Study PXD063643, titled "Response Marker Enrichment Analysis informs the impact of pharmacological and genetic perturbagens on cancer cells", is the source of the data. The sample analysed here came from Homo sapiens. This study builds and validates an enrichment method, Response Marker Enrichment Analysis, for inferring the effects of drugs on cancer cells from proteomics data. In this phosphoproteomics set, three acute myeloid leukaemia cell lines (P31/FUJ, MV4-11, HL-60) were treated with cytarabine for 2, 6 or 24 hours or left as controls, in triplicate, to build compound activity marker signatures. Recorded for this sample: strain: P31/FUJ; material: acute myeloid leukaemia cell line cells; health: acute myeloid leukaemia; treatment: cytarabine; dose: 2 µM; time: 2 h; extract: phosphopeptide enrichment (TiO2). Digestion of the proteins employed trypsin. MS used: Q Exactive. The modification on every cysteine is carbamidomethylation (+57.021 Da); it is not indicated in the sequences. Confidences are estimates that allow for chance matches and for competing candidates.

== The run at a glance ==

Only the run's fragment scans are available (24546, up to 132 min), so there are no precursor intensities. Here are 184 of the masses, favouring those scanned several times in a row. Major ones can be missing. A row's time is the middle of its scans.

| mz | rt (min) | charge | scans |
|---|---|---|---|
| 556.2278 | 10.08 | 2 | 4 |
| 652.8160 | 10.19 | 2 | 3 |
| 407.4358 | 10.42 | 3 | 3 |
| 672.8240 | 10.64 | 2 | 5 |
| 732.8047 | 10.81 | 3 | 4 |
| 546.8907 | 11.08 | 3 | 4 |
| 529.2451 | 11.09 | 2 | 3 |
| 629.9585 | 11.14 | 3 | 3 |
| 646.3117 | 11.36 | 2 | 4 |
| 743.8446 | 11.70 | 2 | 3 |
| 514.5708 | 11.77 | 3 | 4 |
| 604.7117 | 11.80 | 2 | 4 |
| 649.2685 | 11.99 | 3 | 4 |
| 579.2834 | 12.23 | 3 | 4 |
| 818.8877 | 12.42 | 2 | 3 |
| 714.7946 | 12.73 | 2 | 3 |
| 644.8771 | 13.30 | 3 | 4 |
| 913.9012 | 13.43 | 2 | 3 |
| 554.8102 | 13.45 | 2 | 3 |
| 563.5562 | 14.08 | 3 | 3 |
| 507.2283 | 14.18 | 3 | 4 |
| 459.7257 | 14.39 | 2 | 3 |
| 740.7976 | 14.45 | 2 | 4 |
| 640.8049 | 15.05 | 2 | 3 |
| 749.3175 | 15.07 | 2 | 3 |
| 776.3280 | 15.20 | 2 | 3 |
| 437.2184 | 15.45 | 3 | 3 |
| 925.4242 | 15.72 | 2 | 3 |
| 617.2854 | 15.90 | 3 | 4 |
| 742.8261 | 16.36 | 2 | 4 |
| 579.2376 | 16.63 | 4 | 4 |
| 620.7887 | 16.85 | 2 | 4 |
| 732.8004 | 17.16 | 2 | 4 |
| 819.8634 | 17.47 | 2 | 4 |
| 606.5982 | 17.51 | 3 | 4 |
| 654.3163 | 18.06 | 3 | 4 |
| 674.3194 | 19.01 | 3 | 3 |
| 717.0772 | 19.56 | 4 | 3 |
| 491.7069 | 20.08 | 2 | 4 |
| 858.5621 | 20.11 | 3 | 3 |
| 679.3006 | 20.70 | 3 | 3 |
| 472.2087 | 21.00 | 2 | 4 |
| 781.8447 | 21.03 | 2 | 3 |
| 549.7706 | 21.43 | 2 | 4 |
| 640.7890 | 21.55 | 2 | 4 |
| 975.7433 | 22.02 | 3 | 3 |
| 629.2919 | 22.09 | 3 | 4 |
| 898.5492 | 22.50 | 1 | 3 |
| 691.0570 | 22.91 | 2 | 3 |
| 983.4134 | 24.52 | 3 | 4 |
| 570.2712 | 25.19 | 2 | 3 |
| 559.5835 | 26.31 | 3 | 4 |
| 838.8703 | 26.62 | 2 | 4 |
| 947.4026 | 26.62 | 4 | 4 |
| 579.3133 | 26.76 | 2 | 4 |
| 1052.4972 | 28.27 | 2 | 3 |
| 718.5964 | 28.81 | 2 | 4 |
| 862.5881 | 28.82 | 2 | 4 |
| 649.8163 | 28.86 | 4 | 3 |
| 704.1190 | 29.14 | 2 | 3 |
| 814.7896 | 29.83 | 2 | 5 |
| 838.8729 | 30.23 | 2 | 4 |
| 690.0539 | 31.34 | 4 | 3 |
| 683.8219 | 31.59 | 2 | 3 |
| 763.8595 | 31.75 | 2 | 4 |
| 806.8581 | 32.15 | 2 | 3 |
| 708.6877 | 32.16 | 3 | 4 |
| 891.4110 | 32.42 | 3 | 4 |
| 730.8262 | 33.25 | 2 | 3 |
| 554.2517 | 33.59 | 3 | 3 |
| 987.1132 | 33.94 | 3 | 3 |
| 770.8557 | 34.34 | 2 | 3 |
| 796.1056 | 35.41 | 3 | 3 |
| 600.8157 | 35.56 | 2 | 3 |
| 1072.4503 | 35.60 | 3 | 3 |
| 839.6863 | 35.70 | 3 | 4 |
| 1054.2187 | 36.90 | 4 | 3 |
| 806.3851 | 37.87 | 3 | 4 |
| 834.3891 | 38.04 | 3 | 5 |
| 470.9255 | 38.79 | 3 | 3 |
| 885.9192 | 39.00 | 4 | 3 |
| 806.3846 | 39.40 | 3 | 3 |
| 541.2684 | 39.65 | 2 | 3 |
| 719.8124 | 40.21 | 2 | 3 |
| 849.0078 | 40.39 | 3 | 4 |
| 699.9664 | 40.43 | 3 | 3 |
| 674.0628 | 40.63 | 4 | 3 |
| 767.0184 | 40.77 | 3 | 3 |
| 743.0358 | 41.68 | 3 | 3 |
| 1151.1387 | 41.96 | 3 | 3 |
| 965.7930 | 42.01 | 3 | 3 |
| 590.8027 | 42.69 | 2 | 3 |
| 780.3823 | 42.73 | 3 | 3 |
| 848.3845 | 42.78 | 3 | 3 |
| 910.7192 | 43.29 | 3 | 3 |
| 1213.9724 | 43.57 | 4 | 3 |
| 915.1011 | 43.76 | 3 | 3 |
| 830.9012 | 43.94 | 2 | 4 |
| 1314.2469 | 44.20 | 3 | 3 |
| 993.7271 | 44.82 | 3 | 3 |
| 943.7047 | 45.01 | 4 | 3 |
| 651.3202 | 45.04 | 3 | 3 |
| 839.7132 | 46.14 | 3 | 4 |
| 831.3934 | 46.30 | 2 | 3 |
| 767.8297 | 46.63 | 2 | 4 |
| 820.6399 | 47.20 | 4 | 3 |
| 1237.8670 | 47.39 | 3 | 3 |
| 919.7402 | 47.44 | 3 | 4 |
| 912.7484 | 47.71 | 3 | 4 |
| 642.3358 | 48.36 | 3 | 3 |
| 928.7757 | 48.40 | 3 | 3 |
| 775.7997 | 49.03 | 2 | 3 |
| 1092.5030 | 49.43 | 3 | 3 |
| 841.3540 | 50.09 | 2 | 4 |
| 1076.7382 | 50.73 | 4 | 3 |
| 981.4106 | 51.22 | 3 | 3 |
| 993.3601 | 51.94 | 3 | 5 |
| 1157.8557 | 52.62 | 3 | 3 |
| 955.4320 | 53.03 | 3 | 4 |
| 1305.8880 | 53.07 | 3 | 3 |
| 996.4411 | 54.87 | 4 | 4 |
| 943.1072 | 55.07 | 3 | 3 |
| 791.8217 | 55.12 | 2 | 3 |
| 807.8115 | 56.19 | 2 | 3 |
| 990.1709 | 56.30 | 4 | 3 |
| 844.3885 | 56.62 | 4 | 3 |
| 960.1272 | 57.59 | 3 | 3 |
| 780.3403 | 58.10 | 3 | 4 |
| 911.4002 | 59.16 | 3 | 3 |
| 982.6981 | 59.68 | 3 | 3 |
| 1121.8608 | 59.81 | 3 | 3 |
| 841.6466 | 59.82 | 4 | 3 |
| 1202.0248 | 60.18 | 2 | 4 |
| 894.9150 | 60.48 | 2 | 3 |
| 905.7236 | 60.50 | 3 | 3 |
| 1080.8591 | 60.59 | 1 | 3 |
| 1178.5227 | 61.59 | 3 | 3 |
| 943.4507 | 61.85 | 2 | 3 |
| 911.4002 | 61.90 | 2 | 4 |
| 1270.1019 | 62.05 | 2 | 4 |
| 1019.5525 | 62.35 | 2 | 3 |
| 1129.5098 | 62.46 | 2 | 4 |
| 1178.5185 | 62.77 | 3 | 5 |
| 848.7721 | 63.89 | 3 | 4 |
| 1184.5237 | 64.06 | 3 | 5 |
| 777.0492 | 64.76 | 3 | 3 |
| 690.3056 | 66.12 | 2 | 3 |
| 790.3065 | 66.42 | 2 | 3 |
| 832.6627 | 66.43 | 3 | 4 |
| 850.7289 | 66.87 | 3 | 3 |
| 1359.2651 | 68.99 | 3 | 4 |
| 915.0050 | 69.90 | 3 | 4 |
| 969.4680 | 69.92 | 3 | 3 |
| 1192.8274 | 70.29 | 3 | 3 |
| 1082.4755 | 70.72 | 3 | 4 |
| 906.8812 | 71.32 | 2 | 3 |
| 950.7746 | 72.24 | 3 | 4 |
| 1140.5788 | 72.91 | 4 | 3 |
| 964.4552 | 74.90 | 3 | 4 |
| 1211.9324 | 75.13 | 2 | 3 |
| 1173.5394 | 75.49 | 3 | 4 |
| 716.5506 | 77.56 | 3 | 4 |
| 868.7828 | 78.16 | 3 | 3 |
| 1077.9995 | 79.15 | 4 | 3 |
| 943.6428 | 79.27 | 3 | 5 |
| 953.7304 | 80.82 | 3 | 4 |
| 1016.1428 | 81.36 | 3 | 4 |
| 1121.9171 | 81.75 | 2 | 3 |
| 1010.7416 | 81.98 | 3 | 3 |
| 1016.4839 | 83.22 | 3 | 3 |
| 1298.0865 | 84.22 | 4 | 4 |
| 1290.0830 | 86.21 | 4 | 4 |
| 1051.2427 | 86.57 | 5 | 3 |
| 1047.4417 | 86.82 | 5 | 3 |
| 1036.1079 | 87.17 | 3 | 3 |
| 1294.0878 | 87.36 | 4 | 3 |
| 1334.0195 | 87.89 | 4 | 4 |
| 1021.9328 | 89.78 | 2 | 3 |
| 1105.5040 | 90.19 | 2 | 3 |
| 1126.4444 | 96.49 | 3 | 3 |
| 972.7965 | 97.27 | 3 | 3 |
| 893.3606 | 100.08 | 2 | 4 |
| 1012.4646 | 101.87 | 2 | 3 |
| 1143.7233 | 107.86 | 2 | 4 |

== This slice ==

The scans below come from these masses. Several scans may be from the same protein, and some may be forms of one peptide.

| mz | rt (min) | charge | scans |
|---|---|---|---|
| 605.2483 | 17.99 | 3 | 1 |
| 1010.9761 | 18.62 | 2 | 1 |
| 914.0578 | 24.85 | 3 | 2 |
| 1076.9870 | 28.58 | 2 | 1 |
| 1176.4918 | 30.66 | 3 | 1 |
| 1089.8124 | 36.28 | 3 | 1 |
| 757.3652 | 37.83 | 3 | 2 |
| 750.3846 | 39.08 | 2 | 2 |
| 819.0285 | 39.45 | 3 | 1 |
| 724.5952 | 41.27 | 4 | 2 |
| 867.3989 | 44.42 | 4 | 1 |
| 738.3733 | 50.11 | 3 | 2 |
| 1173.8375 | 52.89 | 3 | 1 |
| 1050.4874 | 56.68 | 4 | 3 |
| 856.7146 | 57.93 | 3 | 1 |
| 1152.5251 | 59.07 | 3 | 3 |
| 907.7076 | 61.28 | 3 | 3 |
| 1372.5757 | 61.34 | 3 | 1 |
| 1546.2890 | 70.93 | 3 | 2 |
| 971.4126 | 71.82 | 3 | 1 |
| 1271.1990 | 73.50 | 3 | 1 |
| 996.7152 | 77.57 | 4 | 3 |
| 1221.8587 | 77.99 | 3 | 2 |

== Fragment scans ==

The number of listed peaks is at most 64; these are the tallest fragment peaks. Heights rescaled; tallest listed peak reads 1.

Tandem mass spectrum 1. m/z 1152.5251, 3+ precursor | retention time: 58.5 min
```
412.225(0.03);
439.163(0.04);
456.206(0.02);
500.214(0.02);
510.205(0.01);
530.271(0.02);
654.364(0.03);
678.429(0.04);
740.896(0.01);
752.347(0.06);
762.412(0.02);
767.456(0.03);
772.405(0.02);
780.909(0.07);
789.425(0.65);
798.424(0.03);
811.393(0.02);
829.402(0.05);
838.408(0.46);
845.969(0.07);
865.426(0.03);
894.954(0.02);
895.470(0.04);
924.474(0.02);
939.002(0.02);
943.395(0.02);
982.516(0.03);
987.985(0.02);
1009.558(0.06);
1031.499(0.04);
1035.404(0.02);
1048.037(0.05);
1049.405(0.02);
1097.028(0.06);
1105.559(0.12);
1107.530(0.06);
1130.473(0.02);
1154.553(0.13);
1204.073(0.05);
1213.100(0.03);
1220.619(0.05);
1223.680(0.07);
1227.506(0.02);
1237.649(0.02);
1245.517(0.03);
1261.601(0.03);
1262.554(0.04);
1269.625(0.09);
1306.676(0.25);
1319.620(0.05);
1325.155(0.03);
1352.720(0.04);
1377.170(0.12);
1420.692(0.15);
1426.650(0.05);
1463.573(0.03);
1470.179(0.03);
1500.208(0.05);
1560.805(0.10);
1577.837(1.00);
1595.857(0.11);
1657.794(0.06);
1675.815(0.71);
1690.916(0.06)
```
Possible sequences:
1) VEMGTSSQNDVDMSWIPQETLNQINKAS(+79.97)PR (0.99)
Identified fragments: 1577.837 y14-H3PO4, 1675.815 y14, 789.425 y14-H3PO4 2+, 838.408 y14 2+, 1420.692 y25-H3PO4 2+, 1154.553 y19 2+, 1105.559 y19-H3PO4 2+, 1377.170 y24-H3PO4 2+, 1269.625 y22-H3PO4 2+, 845.969 y15-H3PO4 2+, 1223.680 y11-H3PO4, 1690.916 y15-H3PO4, 1657.794 y14-H2O, 1097.028 y18 2+, 1009.558 y9-H3PO4, 1107.530 y9, 752.347 y6, 829.402 y14-H2O 2+, 1220.619 y10, 1500.208 b27-H2O 2+, 1204.073 y20 2+, 1048.037 y18-H3PO4 2+, 1031.499 y17 2+, 1352.720 y12-H3PO4, 439.163 y3, 982.516 y17-H3PO4 2+, 412.225 y4-H3PO4, 654.364 y6-H3PO4, 1261.601 y21 2+, 1245.517 b12-H2O, 1463.573 b14-H2O, 865.426 y7, 767.456 y7-H3PO4, 456.206 int PQET, 939.002 y16-H3PO4 2+, 1130.473 b11-H2O, 1049.405 b10, 894.954 y15 2+, 987.985 y16 2+, 500.214 b5-H2O, 510.205 y4, 740.896 y13-H3PO4 2+

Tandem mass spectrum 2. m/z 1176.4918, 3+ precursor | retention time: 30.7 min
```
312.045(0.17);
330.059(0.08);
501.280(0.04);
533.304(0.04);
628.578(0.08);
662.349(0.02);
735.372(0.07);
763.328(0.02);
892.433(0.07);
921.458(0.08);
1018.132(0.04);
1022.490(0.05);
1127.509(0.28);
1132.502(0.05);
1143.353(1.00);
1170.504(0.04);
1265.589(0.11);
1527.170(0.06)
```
Possible sequences:
1) RSTGVSFWTQDSDENEQEQQS(+79.97)DTEEGSNKK as its M+1 isotope (0.40)
2) RSTGVSFWTQDS(+79.97)DENEQEQQSDTEEGSNKK as its M+1 isotope (0.40)
The site of the modification is ambiguous.
Identified fragments, assuming the first: 1265.589 b11, 921.458 b8, 735.372 b7, 892.433 y8, 1022.490 b9, 501.280 b5, 533.304 y5, 662.349 y6

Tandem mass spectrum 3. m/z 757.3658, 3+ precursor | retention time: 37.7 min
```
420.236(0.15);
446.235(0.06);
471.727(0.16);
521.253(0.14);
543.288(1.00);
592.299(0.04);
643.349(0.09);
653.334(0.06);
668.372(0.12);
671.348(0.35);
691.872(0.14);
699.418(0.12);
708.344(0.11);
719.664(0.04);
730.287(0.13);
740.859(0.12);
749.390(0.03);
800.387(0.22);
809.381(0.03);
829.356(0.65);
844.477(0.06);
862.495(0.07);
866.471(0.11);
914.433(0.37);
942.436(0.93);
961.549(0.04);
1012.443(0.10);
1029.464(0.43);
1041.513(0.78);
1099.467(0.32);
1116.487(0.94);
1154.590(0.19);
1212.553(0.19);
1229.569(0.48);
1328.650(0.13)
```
Possible sequences:
1) RPPS(+79.97)PDVIVLSDNEQPSSPR (0.99)
Identified fragments: 543.288 y5, 1116.487 y10, 942.436 b8, 1041.513 b9, 829.356 b7, 1229.569 y11, 1029.464 y9, 914.433 y8, 671.348 y6, 1099.467 y10-NH3, 800.387 y7, 1212.553 y11-NH3, 1154.590 b10, 471.727 b8 2+, 420.236 b4-H3PO4, 521.253 b9 2+, 1328.650 y12, 730.287 b6, 1012.443 y9-NH3, 446.235 y4, 844.477 b8-H3PO4, 653.334 y6-H2O

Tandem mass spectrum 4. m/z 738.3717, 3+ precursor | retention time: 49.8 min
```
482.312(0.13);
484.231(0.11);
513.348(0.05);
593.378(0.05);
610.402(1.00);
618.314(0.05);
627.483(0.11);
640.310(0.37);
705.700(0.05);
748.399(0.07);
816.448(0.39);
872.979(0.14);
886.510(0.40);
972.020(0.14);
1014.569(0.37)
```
Possible sequences:
1) TAS(+79.97)EINFDKLQFEPPLRK (0.85)
Identified fragments: 610.402 y5, 886.510 y7, 816.448 y13 2+, 1014.569 y8, 972.020 y16-H3PO4 2+, 872.979 y14 2+, 513.348 y4, 593.378 y5-NH3

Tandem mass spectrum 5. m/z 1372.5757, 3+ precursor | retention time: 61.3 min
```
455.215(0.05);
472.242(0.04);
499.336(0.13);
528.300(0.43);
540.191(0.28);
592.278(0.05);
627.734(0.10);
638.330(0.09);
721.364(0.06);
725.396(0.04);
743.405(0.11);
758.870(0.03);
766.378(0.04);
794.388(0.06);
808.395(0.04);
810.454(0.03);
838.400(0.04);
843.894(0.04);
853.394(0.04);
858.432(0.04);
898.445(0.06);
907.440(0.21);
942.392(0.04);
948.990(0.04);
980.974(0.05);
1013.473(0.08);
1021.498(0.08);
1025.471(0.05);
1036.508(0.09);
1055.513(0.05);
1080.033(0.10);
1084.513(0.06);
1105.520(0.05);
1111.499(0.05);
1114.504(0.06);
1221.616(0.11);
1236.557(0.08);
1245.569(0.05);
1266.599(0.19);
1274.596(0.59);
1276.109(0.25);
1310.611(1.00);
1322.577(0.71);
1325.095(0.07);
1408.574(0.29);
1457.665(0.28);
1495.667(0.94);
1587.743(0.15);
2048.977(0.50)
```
Possible sequences:
1) IFDEVMGCFSDS(+79.97)PPQS(+79.97)PTFPEAGHTSLYDEDKVPR (0.50)
2) IFDEVMGCFS(+79.97)DSPPQS(+79.97)PTFPEAGHTSLYDEDKVPR (0.15)
3) IFDEVMGCFS(+79.97)DS(+79.97)PPQSPTFPEAGHTSLYDEDKVPR (0.15)
The site of the modification is ambiguous.
Identified fragments, assuming the first: 907.440 y16 2+, 499.336 y4, 1221.616 y10, 743.405 y6, 1080.033 y19 2+, 1021.498 y8, 898.445 y16-H2O 2+, 721.364 y12-H2O 2+, 794.388 y14 2+, 980.974 y17 2+, 858.432 y7, 725.396 y6-H2O, 758.870 y13 2+

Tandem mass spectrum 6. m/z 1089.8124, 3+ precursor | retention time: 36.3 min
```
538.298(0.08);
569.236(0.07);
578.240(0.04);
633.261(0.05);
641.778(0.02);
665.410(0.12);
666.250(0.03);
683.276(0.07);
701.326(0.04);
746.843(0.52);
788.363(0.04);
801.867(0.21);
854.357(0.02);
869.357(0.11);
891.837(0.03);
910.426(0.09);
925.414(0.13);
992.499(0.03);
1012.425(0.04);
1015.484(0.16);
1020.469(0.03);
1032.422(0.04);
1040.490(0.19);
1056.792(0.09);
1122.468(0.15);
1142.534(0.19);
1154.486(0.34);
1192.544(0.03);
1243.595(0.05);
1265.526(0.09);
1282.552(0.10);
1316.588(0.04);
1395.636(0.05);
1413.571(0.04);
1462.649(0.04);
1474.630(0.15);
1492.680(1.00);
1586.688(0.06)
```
Possible sequences:
1) QTNNQNWGS(+79.97)QPIAQQPLQGGDHSGNYGYK (0.90)
Identified fragments: 1492.680 y14, 746.843 y14 2+, 1154.486 y11, 801.867 y15-H2O 2+, 1142.534 y22-H3PO4 2+, 1015.484 y19 2+, 925.414 y8, 869.357 b7-NH3, 1282.552 y12, 1265.526 y12-NH3, 910.426 y17 2+, 538.298 int PIAQQ, 683.276 b6-NH3, 569.236 b5-NH3, 633.261 y12-NH3 2+, 1395.636 y13, 1462.649 y26 2+, 1012.425 b9-H3PO4, 701.326 y6, 788.363 y7, 641.778 y12 2+

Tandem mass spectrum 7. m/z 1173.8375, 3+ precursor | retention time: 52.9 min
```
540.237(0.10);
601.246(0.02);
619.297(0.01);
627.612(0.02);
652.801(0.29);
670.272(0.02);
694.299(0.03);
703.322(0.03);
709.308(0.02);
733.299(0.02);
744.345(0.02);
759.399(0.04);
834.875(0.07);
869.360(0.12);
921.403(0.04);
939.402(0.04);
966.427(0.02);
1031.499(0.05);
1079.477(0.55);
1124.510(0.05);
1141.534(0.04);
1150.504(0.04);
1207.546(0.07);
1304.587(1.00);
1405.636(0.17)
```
Possible sequences: not identified

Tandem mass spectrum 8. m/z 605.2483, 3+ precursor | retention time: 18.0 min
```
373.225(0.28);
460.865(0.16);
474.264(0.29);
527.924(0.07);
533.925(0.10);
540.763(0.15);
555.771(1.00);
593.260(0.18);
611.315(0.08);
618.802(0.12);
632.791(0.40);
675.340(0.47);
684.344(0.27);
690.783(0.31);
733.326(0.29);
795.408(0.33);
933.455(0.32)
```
Possible sequences:
1) SYIS(+79.97)PHSS(+79.97)PSHTPTR (0.55)
2) SYIS(+79.97)PHS(+79.97)SPSHTPTR (0.20)
3) SYISPHS(+79.97)S(+79.97)PSHTPTR (0.05)
The site of the modification is ambiguous.
Identified fragments, assuming the first: 795.408 y7, 733.326 y13-H3PO4 2+, 474.264 y4, 373.225 y3, 611.315 y5

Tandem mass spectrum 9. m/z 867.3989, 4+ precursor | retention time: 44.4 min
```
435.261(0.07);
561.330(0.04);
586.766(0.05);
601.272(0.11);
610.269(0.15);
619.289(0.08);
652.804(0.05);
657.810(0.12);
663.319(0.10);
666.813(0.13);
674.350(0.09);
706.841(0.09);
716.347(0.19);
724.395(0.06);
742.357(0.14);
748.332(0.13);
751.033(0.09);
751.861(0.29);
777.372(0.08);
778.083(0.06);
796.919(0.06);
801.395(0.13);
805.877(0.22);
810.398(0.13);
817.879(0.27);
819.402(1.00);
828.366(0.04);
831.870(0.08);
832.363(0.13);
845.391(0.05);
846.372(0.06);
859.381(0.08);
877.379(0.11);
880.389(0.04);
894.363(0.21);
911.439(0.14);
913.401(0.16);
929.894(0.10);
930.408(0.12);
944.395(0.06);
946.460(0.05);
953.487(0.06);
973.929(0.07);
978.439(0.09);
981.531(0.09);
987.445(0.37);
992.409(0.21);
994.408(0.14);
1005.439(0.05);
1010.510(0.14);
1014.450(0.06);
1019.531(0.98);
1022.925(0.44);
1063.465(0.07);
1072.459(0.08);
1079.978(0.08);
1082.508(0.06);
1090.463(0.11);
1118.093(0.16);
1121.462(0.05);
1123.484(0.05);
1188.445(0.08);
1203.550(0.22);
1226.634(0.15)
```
Possible sequences:
1) S(+79.97)HSLSRPGPTEGDAEGEAEGPVGSTLGSYATLTR (0.30)
2) SHSLS(+79.97)RPGPTEGDAEGEAEGPVGSTLGSYATLTR (0.10)
3) SHS(+79.97)LSRPGPTEGDAEGEAEGPVGSTLGSYATLTR (0.10)
4) SHSLSRPGPT(+79.97)EGDAEGEAEGPVGSTLGSYATLTR (0.05)
The site of the modification is ambiguous.
Identified fragments, assuming the first: 1022.925 b20 2+, 894.363 b17 2+, 1226.634 y12, 994.408 b19 2+, 929.894 b18 2+, 981.531 y9, 973.929 b20-H3PO4 2+, 1082.508 y22-NH3 2+, 724.395 y6, 845.391 b17-H3PO4 2+, 561.330 y5

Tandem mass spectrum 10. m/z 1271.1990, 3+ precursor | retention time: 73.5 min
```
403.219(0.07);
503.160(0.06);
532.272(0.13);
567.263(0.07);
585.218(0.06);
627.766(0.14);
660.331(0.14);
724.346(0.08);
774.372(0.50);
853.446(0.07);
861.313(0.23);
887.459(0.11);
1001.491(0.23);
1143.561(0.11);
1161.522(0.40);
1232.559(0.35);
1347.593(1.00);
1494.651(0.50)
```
Possible sequences:
1) TQEDEEEISTS(+79.97)PGVSEFVSDAFDACNLNQEDLR (0.40)
2) TQEDEEEISTSPGVSEFVS(+79.97)DAFDACNLNQEDLR (0.30)
3) TQEDEEEIS(+79.97)TSPGVSEFVSDAFDACNLNQEDLR (0.10)
4) TQEDEEEISTSPGVS(+79.97)EFVSDAFDACNLNQEDLR (0.10)
The site of the modification is ambiguous.
Identified fragments, assuming the first: 1347.593 y11, 1494.651 y12, 774.372 y6, 1161.522 y9, 1232.559 y10, 861.313 b7, 1001.491 y8, 660.331 y5, 532.272 y4, 887.459 y7, 585.218 b5-H2O, 503.160 int EDEE

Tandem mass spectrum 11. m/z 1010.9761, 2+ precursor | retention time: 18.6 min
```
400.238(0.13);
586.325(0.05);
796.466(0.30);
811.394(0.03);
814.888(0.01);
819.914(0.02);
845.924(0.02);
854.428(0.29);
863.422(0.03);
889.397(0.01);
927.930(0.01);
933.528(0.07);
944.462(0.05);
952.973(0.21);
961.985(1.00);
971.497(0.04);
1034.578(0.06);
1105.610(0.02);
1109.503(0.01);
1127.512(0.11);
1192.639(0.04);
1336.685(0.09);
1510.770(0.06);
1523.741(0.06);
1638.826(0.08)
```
Possible sequences:
1) S(+79.97)KSQSSGSSATHPISVPGAR (0.85)
2) SKS(+79.97)QSSGSSATHPISVPGAR (0.15)
The site of the modification is ambiguous.
Identified fragments, assuming the first: 961.985 precursor-H3PO4 2+, 796.466 y8, 854.428 y18-H2O 2+, 1127.512 b12-H3PO4, 1336.685 y14, 1638.826 y17, 933.528 y9, 1523.741 b16-H3PO4, 1510.770 y16, 1034.578 y10, 586.325 y6, 1192.639 y12, 811.394 y17-NH3 2+, 863.422 y18 2+, 819.914 y17 2+, 1105.610 y11, 889.397 b10-H3PO4

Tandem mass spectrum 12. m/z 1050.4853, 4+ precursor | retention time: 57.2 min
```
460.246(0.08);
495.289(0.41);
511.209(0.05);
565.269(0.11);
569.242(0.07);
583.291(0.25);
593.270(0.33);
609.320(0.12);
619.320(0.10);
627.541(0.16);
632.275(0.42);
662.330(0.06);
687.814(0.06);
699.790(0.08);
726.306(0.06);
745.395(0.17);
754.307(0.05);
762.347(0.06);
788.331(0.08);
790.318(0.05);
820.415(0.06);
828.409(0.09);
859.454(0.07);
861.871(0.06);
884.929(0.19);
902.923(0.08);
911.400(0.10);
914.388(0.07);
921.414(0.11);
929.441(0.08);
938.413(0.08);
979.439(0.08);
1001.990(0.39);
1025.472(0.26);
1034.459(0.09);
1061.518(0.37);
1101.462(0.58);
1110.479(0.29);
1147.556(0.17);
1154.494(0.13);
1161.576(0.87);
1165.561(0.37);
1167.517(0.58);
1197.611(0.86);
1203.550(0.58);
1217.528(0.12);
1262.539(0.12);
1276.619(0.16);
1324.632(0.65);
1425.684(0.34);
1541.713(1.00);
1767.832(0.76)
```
Possible sequences:
1) SKS(+79.97)PLPPEEEAKDEEEDQTLVNLDTYTSDLHFQVSK (0.60)
2) S(+79.97)KSPLPPEEEAKDEEEDQTLVNLDTYTSDLHFQVSK (0.25)
The site of the modification is ambiguous.
Identified fragments, assuming the first: 1161.576 y10, 1767.832 y15, 1324.632 y11, 1101.462 b19-H2O 2+, 495.289 b5-H3PO4, 1425.684 y12, 593.270 b5, 1110.479 b19 2+, 745.395 y6, 1147.556 b11-H3PO4, 565.269 a5, 938.413 b16 2+, 762.347 y13-NH3 2+

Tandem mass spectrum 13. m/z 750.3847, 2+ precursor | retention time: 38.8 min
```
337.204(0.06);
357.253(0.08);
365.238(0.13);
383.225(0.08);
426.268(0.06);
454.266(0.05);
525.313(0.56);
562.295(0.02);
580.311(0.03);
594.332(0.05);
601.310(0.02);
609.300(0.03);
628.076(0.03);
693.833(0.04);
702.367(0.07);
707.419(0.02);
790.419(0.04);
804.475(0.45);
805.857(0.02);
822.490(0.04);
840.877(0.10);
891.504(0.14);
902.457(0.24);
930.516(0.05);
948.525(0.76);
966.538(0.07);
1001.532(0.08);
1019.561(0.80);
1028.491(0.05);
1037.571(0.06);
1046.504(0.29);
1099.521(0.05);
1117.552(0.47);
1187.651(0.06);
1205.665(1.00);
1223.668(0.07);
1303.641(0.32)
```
Possible sequences: unidentified

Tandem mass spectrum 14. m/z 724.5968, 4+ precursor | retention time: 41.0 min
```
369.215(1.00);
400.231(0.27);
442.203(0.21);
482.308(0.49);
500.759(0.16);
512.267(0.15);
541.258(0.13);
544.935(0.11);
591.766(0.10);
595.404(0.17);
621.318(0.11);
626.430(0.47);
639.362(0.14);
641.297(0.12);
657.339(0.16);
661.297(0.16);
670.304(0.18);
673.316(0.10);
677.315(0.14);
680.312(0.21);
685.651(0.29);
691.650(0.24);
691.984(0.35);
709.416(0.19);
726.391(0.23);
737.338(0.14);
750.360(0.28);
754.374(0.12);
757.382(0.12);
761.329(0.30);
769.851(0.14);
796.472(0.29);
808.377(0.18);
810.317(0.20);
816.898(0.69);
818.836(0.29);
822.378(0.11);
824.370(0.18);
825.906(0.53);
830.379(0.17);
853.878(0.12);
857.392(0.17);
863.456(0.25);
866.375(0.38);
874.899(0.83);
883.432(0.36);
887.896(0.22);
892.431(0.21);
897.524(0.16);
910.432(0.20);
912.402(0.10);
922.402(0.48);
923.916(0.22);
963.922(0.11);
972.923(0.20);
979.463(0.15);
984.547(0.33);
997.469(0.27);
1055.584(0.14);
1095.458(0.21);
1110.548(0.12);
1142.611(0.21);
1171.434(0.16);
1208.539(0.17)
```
Possible sequences:
1) TVSS(+79.97)PPTS(+79.97)PRPGSAATVSASTSNIIPPR (0.30)
2) TVS(+79.97)S(+79.97)PPTSPRPGSAATVSASTSNIIPPR (0.05)
3) T(+79.97)VSSPPTS(+79.97)PRPGSAATVSASTSNIIPPR (0.05)
4) TVS(+79.97)SPPTS(+79.97)PRPGSAATVSASTSNIIPPR (0.05)
The site of the modification is ambiguous.
Identified fragments, assuming the first: 482.308 y4, 984.547 y9, 818.836 b16-H2O 2+, 796.472 y7, 863.456 y18 2+, 1142.611 y11, 595.404 y5, 897.524 y8, 1055.584 y10, 912.402 b18-NH3 2+

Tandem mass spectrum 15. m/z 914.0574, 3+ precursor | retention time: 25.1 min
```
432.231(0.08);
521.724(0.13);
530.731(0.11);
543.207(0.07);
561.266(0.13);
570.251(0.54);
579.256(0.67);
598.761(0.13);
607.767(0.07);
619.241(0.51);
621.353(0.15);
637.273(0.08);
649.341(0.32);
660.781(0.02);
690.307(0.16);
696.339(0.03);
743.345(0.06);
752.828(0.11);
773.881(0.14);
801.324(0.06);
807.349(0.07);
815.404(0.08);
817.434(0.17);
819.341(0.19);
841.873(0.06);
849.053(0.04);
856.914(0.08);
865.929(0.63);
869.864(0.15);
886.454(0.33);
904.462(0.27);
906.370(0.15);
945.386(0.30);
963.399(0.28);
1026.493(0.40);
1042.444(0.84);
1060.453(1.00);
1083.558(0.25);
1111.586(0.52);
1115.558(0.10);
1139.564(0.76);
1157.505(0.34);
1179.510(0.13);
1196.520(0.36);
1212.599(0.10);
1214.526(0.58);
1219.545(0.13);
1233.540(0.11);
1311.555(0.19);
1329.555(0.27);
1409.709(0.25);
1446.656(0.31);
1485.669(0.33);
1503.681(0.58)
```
Possible sequences:
1) AAAAGLGHPASPGGS(+79.97)EDGPPGSEEEDAAR (0.95)
Identified fragments: 1060.453 y10, 1042.444 y10-H2O, 579.256 y11 2+, 1214.526 y12, 570.251 y11-H2O 2+, 1196.520 y12-H2O, 1157.505 y11, 886.454 b11-H2O, 1485.669 b18-H3PO4, 649.341 b8, 945.386 y9-H2O, 963.399 y9, 1329.555 y13, 904.462 b11, 819.341 y7, 817.434 b10, 690.307 y6, 869.864 y18-H3PO4 2+, 906.370 y8, 521.724 y10-H2O 2+, 1179.510 y25-H3PO4 2+, 561.266 y5, 598.761 y12-H2O 2+, 530.731 y10 2+, 1115.558 b14, 607.767 y12 2+, 743.345 b18-H3PO4 2+

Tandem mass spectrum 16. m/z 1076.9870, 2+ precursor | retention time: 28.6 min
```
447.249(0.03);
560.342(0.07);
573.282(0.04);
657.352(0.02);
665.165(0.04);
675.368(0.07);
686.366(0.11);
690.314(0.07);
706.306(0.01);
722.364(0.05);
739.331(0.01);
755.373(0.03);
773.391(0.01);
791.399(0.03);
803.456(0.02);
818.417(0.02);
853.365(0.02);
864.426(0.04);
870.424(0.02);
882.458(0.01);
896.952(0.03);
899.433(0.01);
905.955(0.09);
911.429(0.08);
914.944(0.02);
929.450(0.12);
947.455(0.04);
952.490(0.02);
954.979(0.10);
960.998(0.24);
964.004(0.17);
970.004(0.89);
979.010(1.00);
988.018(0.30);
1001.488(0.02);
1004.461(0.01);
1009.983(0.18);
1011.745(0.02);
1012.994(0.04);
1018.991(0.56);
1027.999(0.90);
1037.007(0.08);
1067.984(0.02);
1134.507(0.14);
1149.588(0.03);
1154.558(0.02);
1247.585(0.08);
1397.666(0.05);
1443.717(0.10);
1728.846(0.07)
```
Possible sequences:
1) RYPSSISS(+79.97)S(+79.97)PQKDLTQAK (0.55)
2) RYPSS(+79.97)ISS(+79.97)SPQKDLTQAK (0.10)
3) RYPSS(+79.97)ISSS(+79.97)PQKDLTQAK (0.05)
4) RYPS(+79.97)SISS(+79.97)SPQKDLTQAK (0.05)
The site of the modification is ambiguous.
Identified fragments, assuming the first: 1027.999 precursor-H3PO4 2+, 686.366 b6-H2O, 675.368 y6, 560.342 y5, 573.282 b5-H2O, 447.249 y4, 791.399 b7, 657.352 y6-H2O, 803.456 y7, 1067.984 precursor-H2O 2+, 773.391 b7-H2O

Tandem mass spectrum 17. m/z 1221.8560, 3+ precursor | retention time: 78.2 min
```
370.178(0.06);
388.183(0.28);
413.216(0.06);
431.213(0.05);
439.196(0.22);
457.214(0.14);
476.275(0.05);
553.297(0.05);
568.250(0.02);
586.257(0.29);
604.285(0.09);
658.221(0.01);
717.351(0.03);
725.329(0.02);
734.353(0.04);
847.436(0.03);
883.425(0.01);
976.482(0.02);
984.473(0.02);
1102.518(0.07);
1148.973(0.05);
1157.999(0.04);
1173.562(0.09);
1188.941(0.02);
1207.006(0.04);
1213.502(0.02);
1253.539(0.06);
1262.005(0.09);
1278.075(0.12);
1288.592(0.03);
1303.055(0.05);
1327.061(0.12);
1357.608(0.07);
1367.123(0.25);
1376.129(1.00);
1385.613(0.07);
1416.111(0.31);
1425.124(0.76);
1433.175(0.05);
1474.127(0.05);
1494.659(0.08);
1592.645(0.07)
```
Possible sequences:
1) (+42.01)-MITSELPVLQDSTNETTAHS(+79.97)DAGS(+79.97)ELEETEVK (0.35)
2) (+42.01)-MITSELPVLQDS(+79.97)TNETTAHSDAGS(+79.97)ELEETEVK (0.20)
3) (+42.01)-MITSELPVLQDST(+79.97)NETTAHSDAGS(+79.97)ELEETEVK (0.10)
4) (+42.01)-MITSELPVLQDSTNET(+79.97)TAHSDAGS(+79.97)ELEETEVK (0.10)
The site of the modification is ambiguous.
Identified fragments, assuming the first: 1425.124 y26-H3PO4 2+, 586.257 b5-H2O, 388.183 b3, 457.214 b4-H2O, 1327.061 y24-H3PO4 2+, 1173.562 y11-H3PO4, 1102.518 y10-H3PO4, 1592.645 y14-H3PO4, 370.178 b3-H2O, 1253.539 y11-H2O, 1474.127 y26 2+, 553.297 int PVLQD, 476.275 y4, 431.213 int ITSE, 1148.973 y21-H3PO4 2+, 734.353 y6, 717.351 b6, 847.436 y7, 1288.592 y12-H3PO4, 1188.941 y21-H2O 2+, 976.482 y8

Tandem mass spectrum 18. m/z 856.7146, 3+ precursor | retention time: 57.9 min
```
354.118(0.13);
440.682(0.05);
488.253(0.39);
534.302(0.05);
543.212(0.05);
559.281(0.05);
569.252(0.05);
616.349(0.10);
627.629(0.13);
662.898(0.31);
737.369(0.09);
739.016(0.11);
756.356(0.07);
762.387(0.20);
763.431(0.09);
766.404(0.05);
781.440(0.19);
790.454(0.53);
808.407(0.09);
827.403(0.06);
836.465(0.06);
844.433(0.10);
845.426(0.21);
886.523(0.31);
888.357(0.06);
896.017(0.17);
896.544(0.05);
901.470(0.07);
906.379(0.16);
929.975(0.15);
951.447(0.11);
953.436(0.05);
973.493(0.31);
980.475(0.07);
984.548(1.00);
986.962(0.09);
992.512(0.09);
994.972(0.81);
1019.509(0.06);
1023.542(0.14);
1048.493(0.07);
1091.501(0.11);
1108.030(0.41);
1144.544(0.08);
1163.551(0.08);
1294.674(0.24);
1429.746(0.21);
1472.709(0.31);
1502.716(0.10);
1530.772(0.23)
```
Possible sequences:
1) SVS(+79.97)PESNDSISEELNHFKPIVC (0.55)
2) S(+79.97)VSPESNDSISEELNHFKPIVC (0.35)
The site of the modification is ambiguous.
Identified fragments, assuming the first: 994.972 y17 2+, 1108.030 y19 2+, 488.253 y4, 1472.709 y12, 739.016 y19 3+, 951.447 y16 2+, 616.349 y5, 763.431 y6, 569.252 b6-H3PO4

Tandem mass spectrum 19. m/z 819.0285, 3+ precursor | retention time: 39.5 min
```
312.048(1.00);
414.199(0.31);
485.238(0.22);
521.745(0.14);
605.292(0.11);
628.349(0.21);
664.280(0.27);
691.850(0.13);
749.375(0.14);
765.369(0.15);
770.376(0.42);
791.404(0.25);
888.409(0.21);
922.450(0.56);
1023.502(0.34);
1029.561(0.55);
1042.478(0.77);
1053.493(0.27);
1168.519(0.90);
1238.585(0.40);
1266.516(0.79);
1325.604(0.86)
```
Possible sequences:
1) KDLY(+79.97)AN(+0.98)NVMSGGTTMYPGIADR (0.30)
2) KDLY(+79.97)ANN(+0.98)VMSGGTTMYPGIADR (0.30)
3) KDLY(+79.97)ANNVMSGGTTMYPGIADR as its M+1 isotope (0.25)
The extra dalton could be deamidation or an isotope peak.
Identified fragments, assuming the first: 1325.604 y13, 922.450 y8, 1238.585 y12, 1023.502 y9, 791.404 y7, 628.349 y6

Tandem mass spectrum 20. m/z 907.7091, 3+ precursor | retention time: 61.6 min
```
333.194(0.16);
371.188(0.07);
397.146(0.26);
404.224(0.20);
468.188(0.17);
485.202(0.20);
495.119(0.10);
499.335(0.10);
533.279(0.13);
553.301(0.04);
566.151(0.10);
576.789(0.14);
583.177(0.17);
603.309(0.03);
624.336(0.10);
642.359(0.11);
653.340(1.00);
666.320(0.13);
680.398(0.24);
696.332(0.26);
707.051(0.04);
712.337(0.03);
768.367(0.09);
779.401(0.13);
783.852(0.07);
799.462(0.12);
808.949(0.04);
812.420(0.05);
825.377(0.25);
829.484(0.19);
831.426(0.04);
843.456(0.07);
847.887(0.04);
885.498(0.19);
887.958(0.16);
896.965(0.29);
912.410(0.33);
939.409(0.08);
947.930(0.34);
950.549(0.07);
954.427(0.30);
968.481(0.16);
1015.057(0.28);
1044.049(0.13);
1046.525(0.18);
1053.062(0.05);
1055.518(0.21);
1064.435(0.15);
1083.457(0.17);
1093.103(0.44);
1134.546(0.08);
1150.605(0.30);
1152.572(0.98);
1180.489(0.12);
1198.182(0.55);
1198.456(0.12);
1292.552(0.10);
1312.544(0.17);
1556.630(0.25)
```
Possible sequences:
1) SLAALDALNT(+79.97)DDENDEEEYEAWK (0.50)
2) S(+79.97)LAALDALNTDDENDEEEYEAWK (0.40)
The site of the modification is ambiguous.
Identified fragments, assuming the first: 954.427 y7, 696.332 y5, 1556.630 y12, 825.377 y6, 404.224 y3, 1083.457 y8, 1312.544 y10, 333.194 y2, 533.279 y4, 1180.489 y9-H2O, 642.359 b7, 624.336 b7-H2O, 553.301 b6-H2O

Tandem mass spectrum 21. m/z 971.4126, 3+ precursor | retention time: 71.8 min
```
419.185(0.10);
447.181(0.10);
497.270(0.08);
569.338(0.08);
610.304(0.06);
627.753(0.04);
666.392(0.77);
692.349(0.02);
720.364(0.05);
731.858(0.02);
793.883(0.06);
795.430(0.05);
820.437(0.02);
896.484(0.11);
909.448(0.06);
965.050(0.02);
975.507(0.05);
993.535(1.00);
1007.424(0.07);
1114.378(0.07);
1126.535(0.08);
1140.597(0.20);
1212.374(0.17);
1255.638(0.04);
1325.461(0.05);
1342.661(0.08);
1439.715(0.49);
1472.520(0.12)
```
Possible sequences: none found

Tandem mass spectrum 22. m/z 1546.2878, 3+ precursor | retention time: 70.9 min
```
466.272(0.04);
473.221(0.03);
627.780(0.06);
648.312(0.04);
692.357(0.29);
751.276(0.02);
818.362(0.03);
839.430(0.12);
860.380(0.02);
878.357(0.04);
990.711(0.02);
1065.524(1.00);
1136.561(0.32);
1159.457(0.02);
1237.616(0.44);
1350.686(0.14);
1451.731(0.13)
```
Possible sequences:
1) DDPPTHSQPDS(+79.97)DDEAEEIQWS(+79.97)DDENTATLTAPEFPEFATK as its M+1 isotope (0.45)
2) DDPPTHSQPDS(+79.97)DDEAEEIQWSDDENT(+79.97)ATLTAPEFPEFATK as its M+1 isotope (0.15)
3) DDPPTHSQPDSDDEAEEIQWS(+79.97)DDENT(+79.97)ATLTAPEFPEFATK as its M+1 isotope (0.05)
4) DDPPTHSQPDS(+79.97)DDEAEEIQWS(+79.97)DDEN(+0.98)TATLTAPEFPEFATK (0.05)
Identified fragments, assuming the first: 1065.524 y9, 1237.616 y11, 1136.561 y10, 692.357 y6, 1350.686 y12, 1451.731 y13, 839.430 y7, 878.357 b8, 466.272 y4, 648.312 int PPTHSQ, 1159.457 b11-H3PO4

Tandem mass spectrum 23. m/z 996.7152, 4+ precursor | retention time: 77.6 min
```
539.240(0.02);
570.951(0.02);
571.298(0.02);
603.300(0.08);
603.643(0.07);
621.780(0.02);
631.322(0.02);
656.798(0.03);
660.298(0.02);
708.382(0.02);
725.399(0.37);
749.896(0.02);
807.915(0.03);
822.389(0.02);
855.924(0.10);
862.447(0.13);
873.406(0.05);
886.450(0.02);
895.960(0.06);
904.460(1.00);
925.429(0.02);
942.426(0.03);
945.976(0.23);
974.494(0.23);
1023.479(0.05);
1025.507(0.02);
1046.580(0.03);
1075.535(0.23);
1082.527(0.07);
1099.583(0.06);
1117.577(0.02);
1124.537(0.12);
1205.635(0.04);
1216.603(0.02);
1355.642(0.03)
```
Possible sequences:
1) LLPNGDYLNVS(+79.97)PSDAVTTGT(+79.97)PPDFFSAALHPGGEPLR as its M+1 isotope (0.60)
2) LLPNGDYLNVSPS(+79.97)DAVTTGT(+79.97)PPDFFSAALHPGGEPLR as its M+1 isotope (0.20)
The site of the modification is ambiguous.
Identified fragments, assuming the first: 904.460 y17 2+, 725.399 y7, 1075.535 y21-H3PO4 2+, 945.976 y18-H3PO4 2+, 974.494 y19-H3PO4 2+, 862.447 y8, 1124.537 y21 2+, 855.924 y16 2+, 603.300 y17 3+, 1099.583 b10, 895.960 y17-NH3 2+, 1023.479 y19 2+, 1046.580 y10, 749.896 y14 2+, 660.298 int PNGDYL, 570.951 y16 3+, 886.450 b8, 708.382 y7-NH3

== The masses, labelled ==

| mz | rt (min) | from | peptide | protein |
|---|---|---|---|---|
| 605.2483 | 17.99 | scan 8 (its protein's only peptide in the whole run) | SYIS(+79.97)PHSS(+79.97)PSHTPTR (uncertain) | ATG2B, if the peptide is right (rests on one peptide) |
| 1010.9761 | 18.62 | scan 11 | S(+79.97)KSQSSGSSATHPISVPGAR (site uncertain) | IRS2 |
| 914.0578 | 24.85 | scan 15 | AAAAGLGHPASPGGS(+79.97)EDGPPGSEEEDAAR | ARID3A |
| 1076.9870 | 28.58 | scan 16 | RYPSSISS(+79.97)S(+79.97)PQKDLTQAK (uncertain) | UBAP2L, if the peptide is right |
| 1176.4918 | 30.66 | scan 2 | RSTGVSFWTQDSDENEQEQQS(+79.97)DTEEGSNKK as its M+1 isotope (only a guess) | PPP1R12A, if the peptide is right |
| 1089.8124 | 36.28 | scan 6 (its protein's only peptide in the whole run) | QTNNQNWGS(+79.97)QPIAQQPLQGGDHSGNYGYK | SYNCRIP (rests on one peptide) |
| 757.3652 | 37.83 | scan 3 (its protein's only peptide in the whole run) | RPPS(+79.97)PDVIVLSDNEQPSSPR | GATAD2A (rests on one peptide) |
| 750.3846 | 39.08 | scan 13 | unknown | - |
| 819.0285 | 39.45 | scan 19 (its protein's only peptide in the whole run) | KDLY(+79.97)AN(+0.98)NVMSGGTTMYPGIADR (uncertain) | ACTA1 (rests on one peptide) |
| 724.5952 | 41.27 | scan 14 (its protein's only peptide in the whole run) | TVSS(+79.97)PPTS(+79.97)PRPGSAATVSASTSNIIPPR (only a guess) | SRP72, if the peptide is right (rests on one peptide) |
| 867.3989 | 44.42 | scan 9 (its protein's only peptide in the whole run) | S(+79.97)HSLSRPGPTEGDAEGEAEGPVGSTLGSYATLTR (only a guess) | CASKIN2, if the peptide is right (rests on one peptide) |
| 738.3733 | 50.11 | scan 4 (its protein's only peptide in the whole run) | TAS(+79.97)EINFDKLQFEPPLRK | MAP4K5 (rests on one peptide) |
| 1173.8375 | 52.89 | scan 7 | unknown | - |
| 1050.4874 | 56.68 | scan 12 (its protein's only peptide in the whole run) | SKS(+79.97)PLPPEEEAKDEEEDQTLVNLDTYTSDLHFQVSK (site uncertain) | HNRNPUL2 (rests on one peptide) |
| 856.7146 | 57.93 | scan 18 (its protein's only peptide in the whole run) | SVS(+79.97)PESNDSISEELNHFKPIVC (site uncertain) | RNF169 (rests on one peptide) |
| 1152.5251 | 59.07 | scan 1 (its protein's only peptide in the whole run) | VEMGTSSQNDVDMSWIPQETLNQINKAS(+79.97)PR | SSR1 (rests on one peptide) |
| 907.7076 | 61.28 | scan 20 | SLAALDALNT(+79.97)DDENDEEEYEAWK (site uncertain) | MFAP1 |
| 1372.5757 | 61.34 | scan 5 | IFDEVMGCFSDS(+79.97)PPQS(+79.97)PTFPEAGHTSLYDEDKVPR (site uncertain) | ACACA |
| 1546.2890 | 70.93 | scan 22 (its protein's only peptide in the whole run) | DDPPTHSQPDS(+79.97)DDEAEEIQWS(+79.97)DDENTATLTAPEFPEFATK as its M+1 isotope (only a guess) | CDC123, if the peptide is right (rests on one peptide) |
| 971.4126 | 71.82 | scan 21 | unknown | - |
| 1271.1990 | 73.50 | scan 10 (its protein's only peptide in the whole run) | TQEDEEEISTS(+79.97)PGVSEFVSDAFDACNLNQEDLR (site uncertain) | SYAP1 (rests on one peptide) |
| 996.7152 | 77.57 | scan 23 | LLPNGDYLNVS(+79.97)PSDAVTTGT(+79.97)PPDFFSAALHPGGEPLR as its M+1 isotope (uncertain) | IRS2, if the peptide is right |
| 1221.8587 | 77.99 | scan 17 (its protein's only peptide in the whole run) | (+42.01)-MITSELPVLQDSTNETTAHS(+79.97)DAGS(+79.97)ELEETEVK (only a guess) | STAG1, if the peptide is right (rests on one peptide) |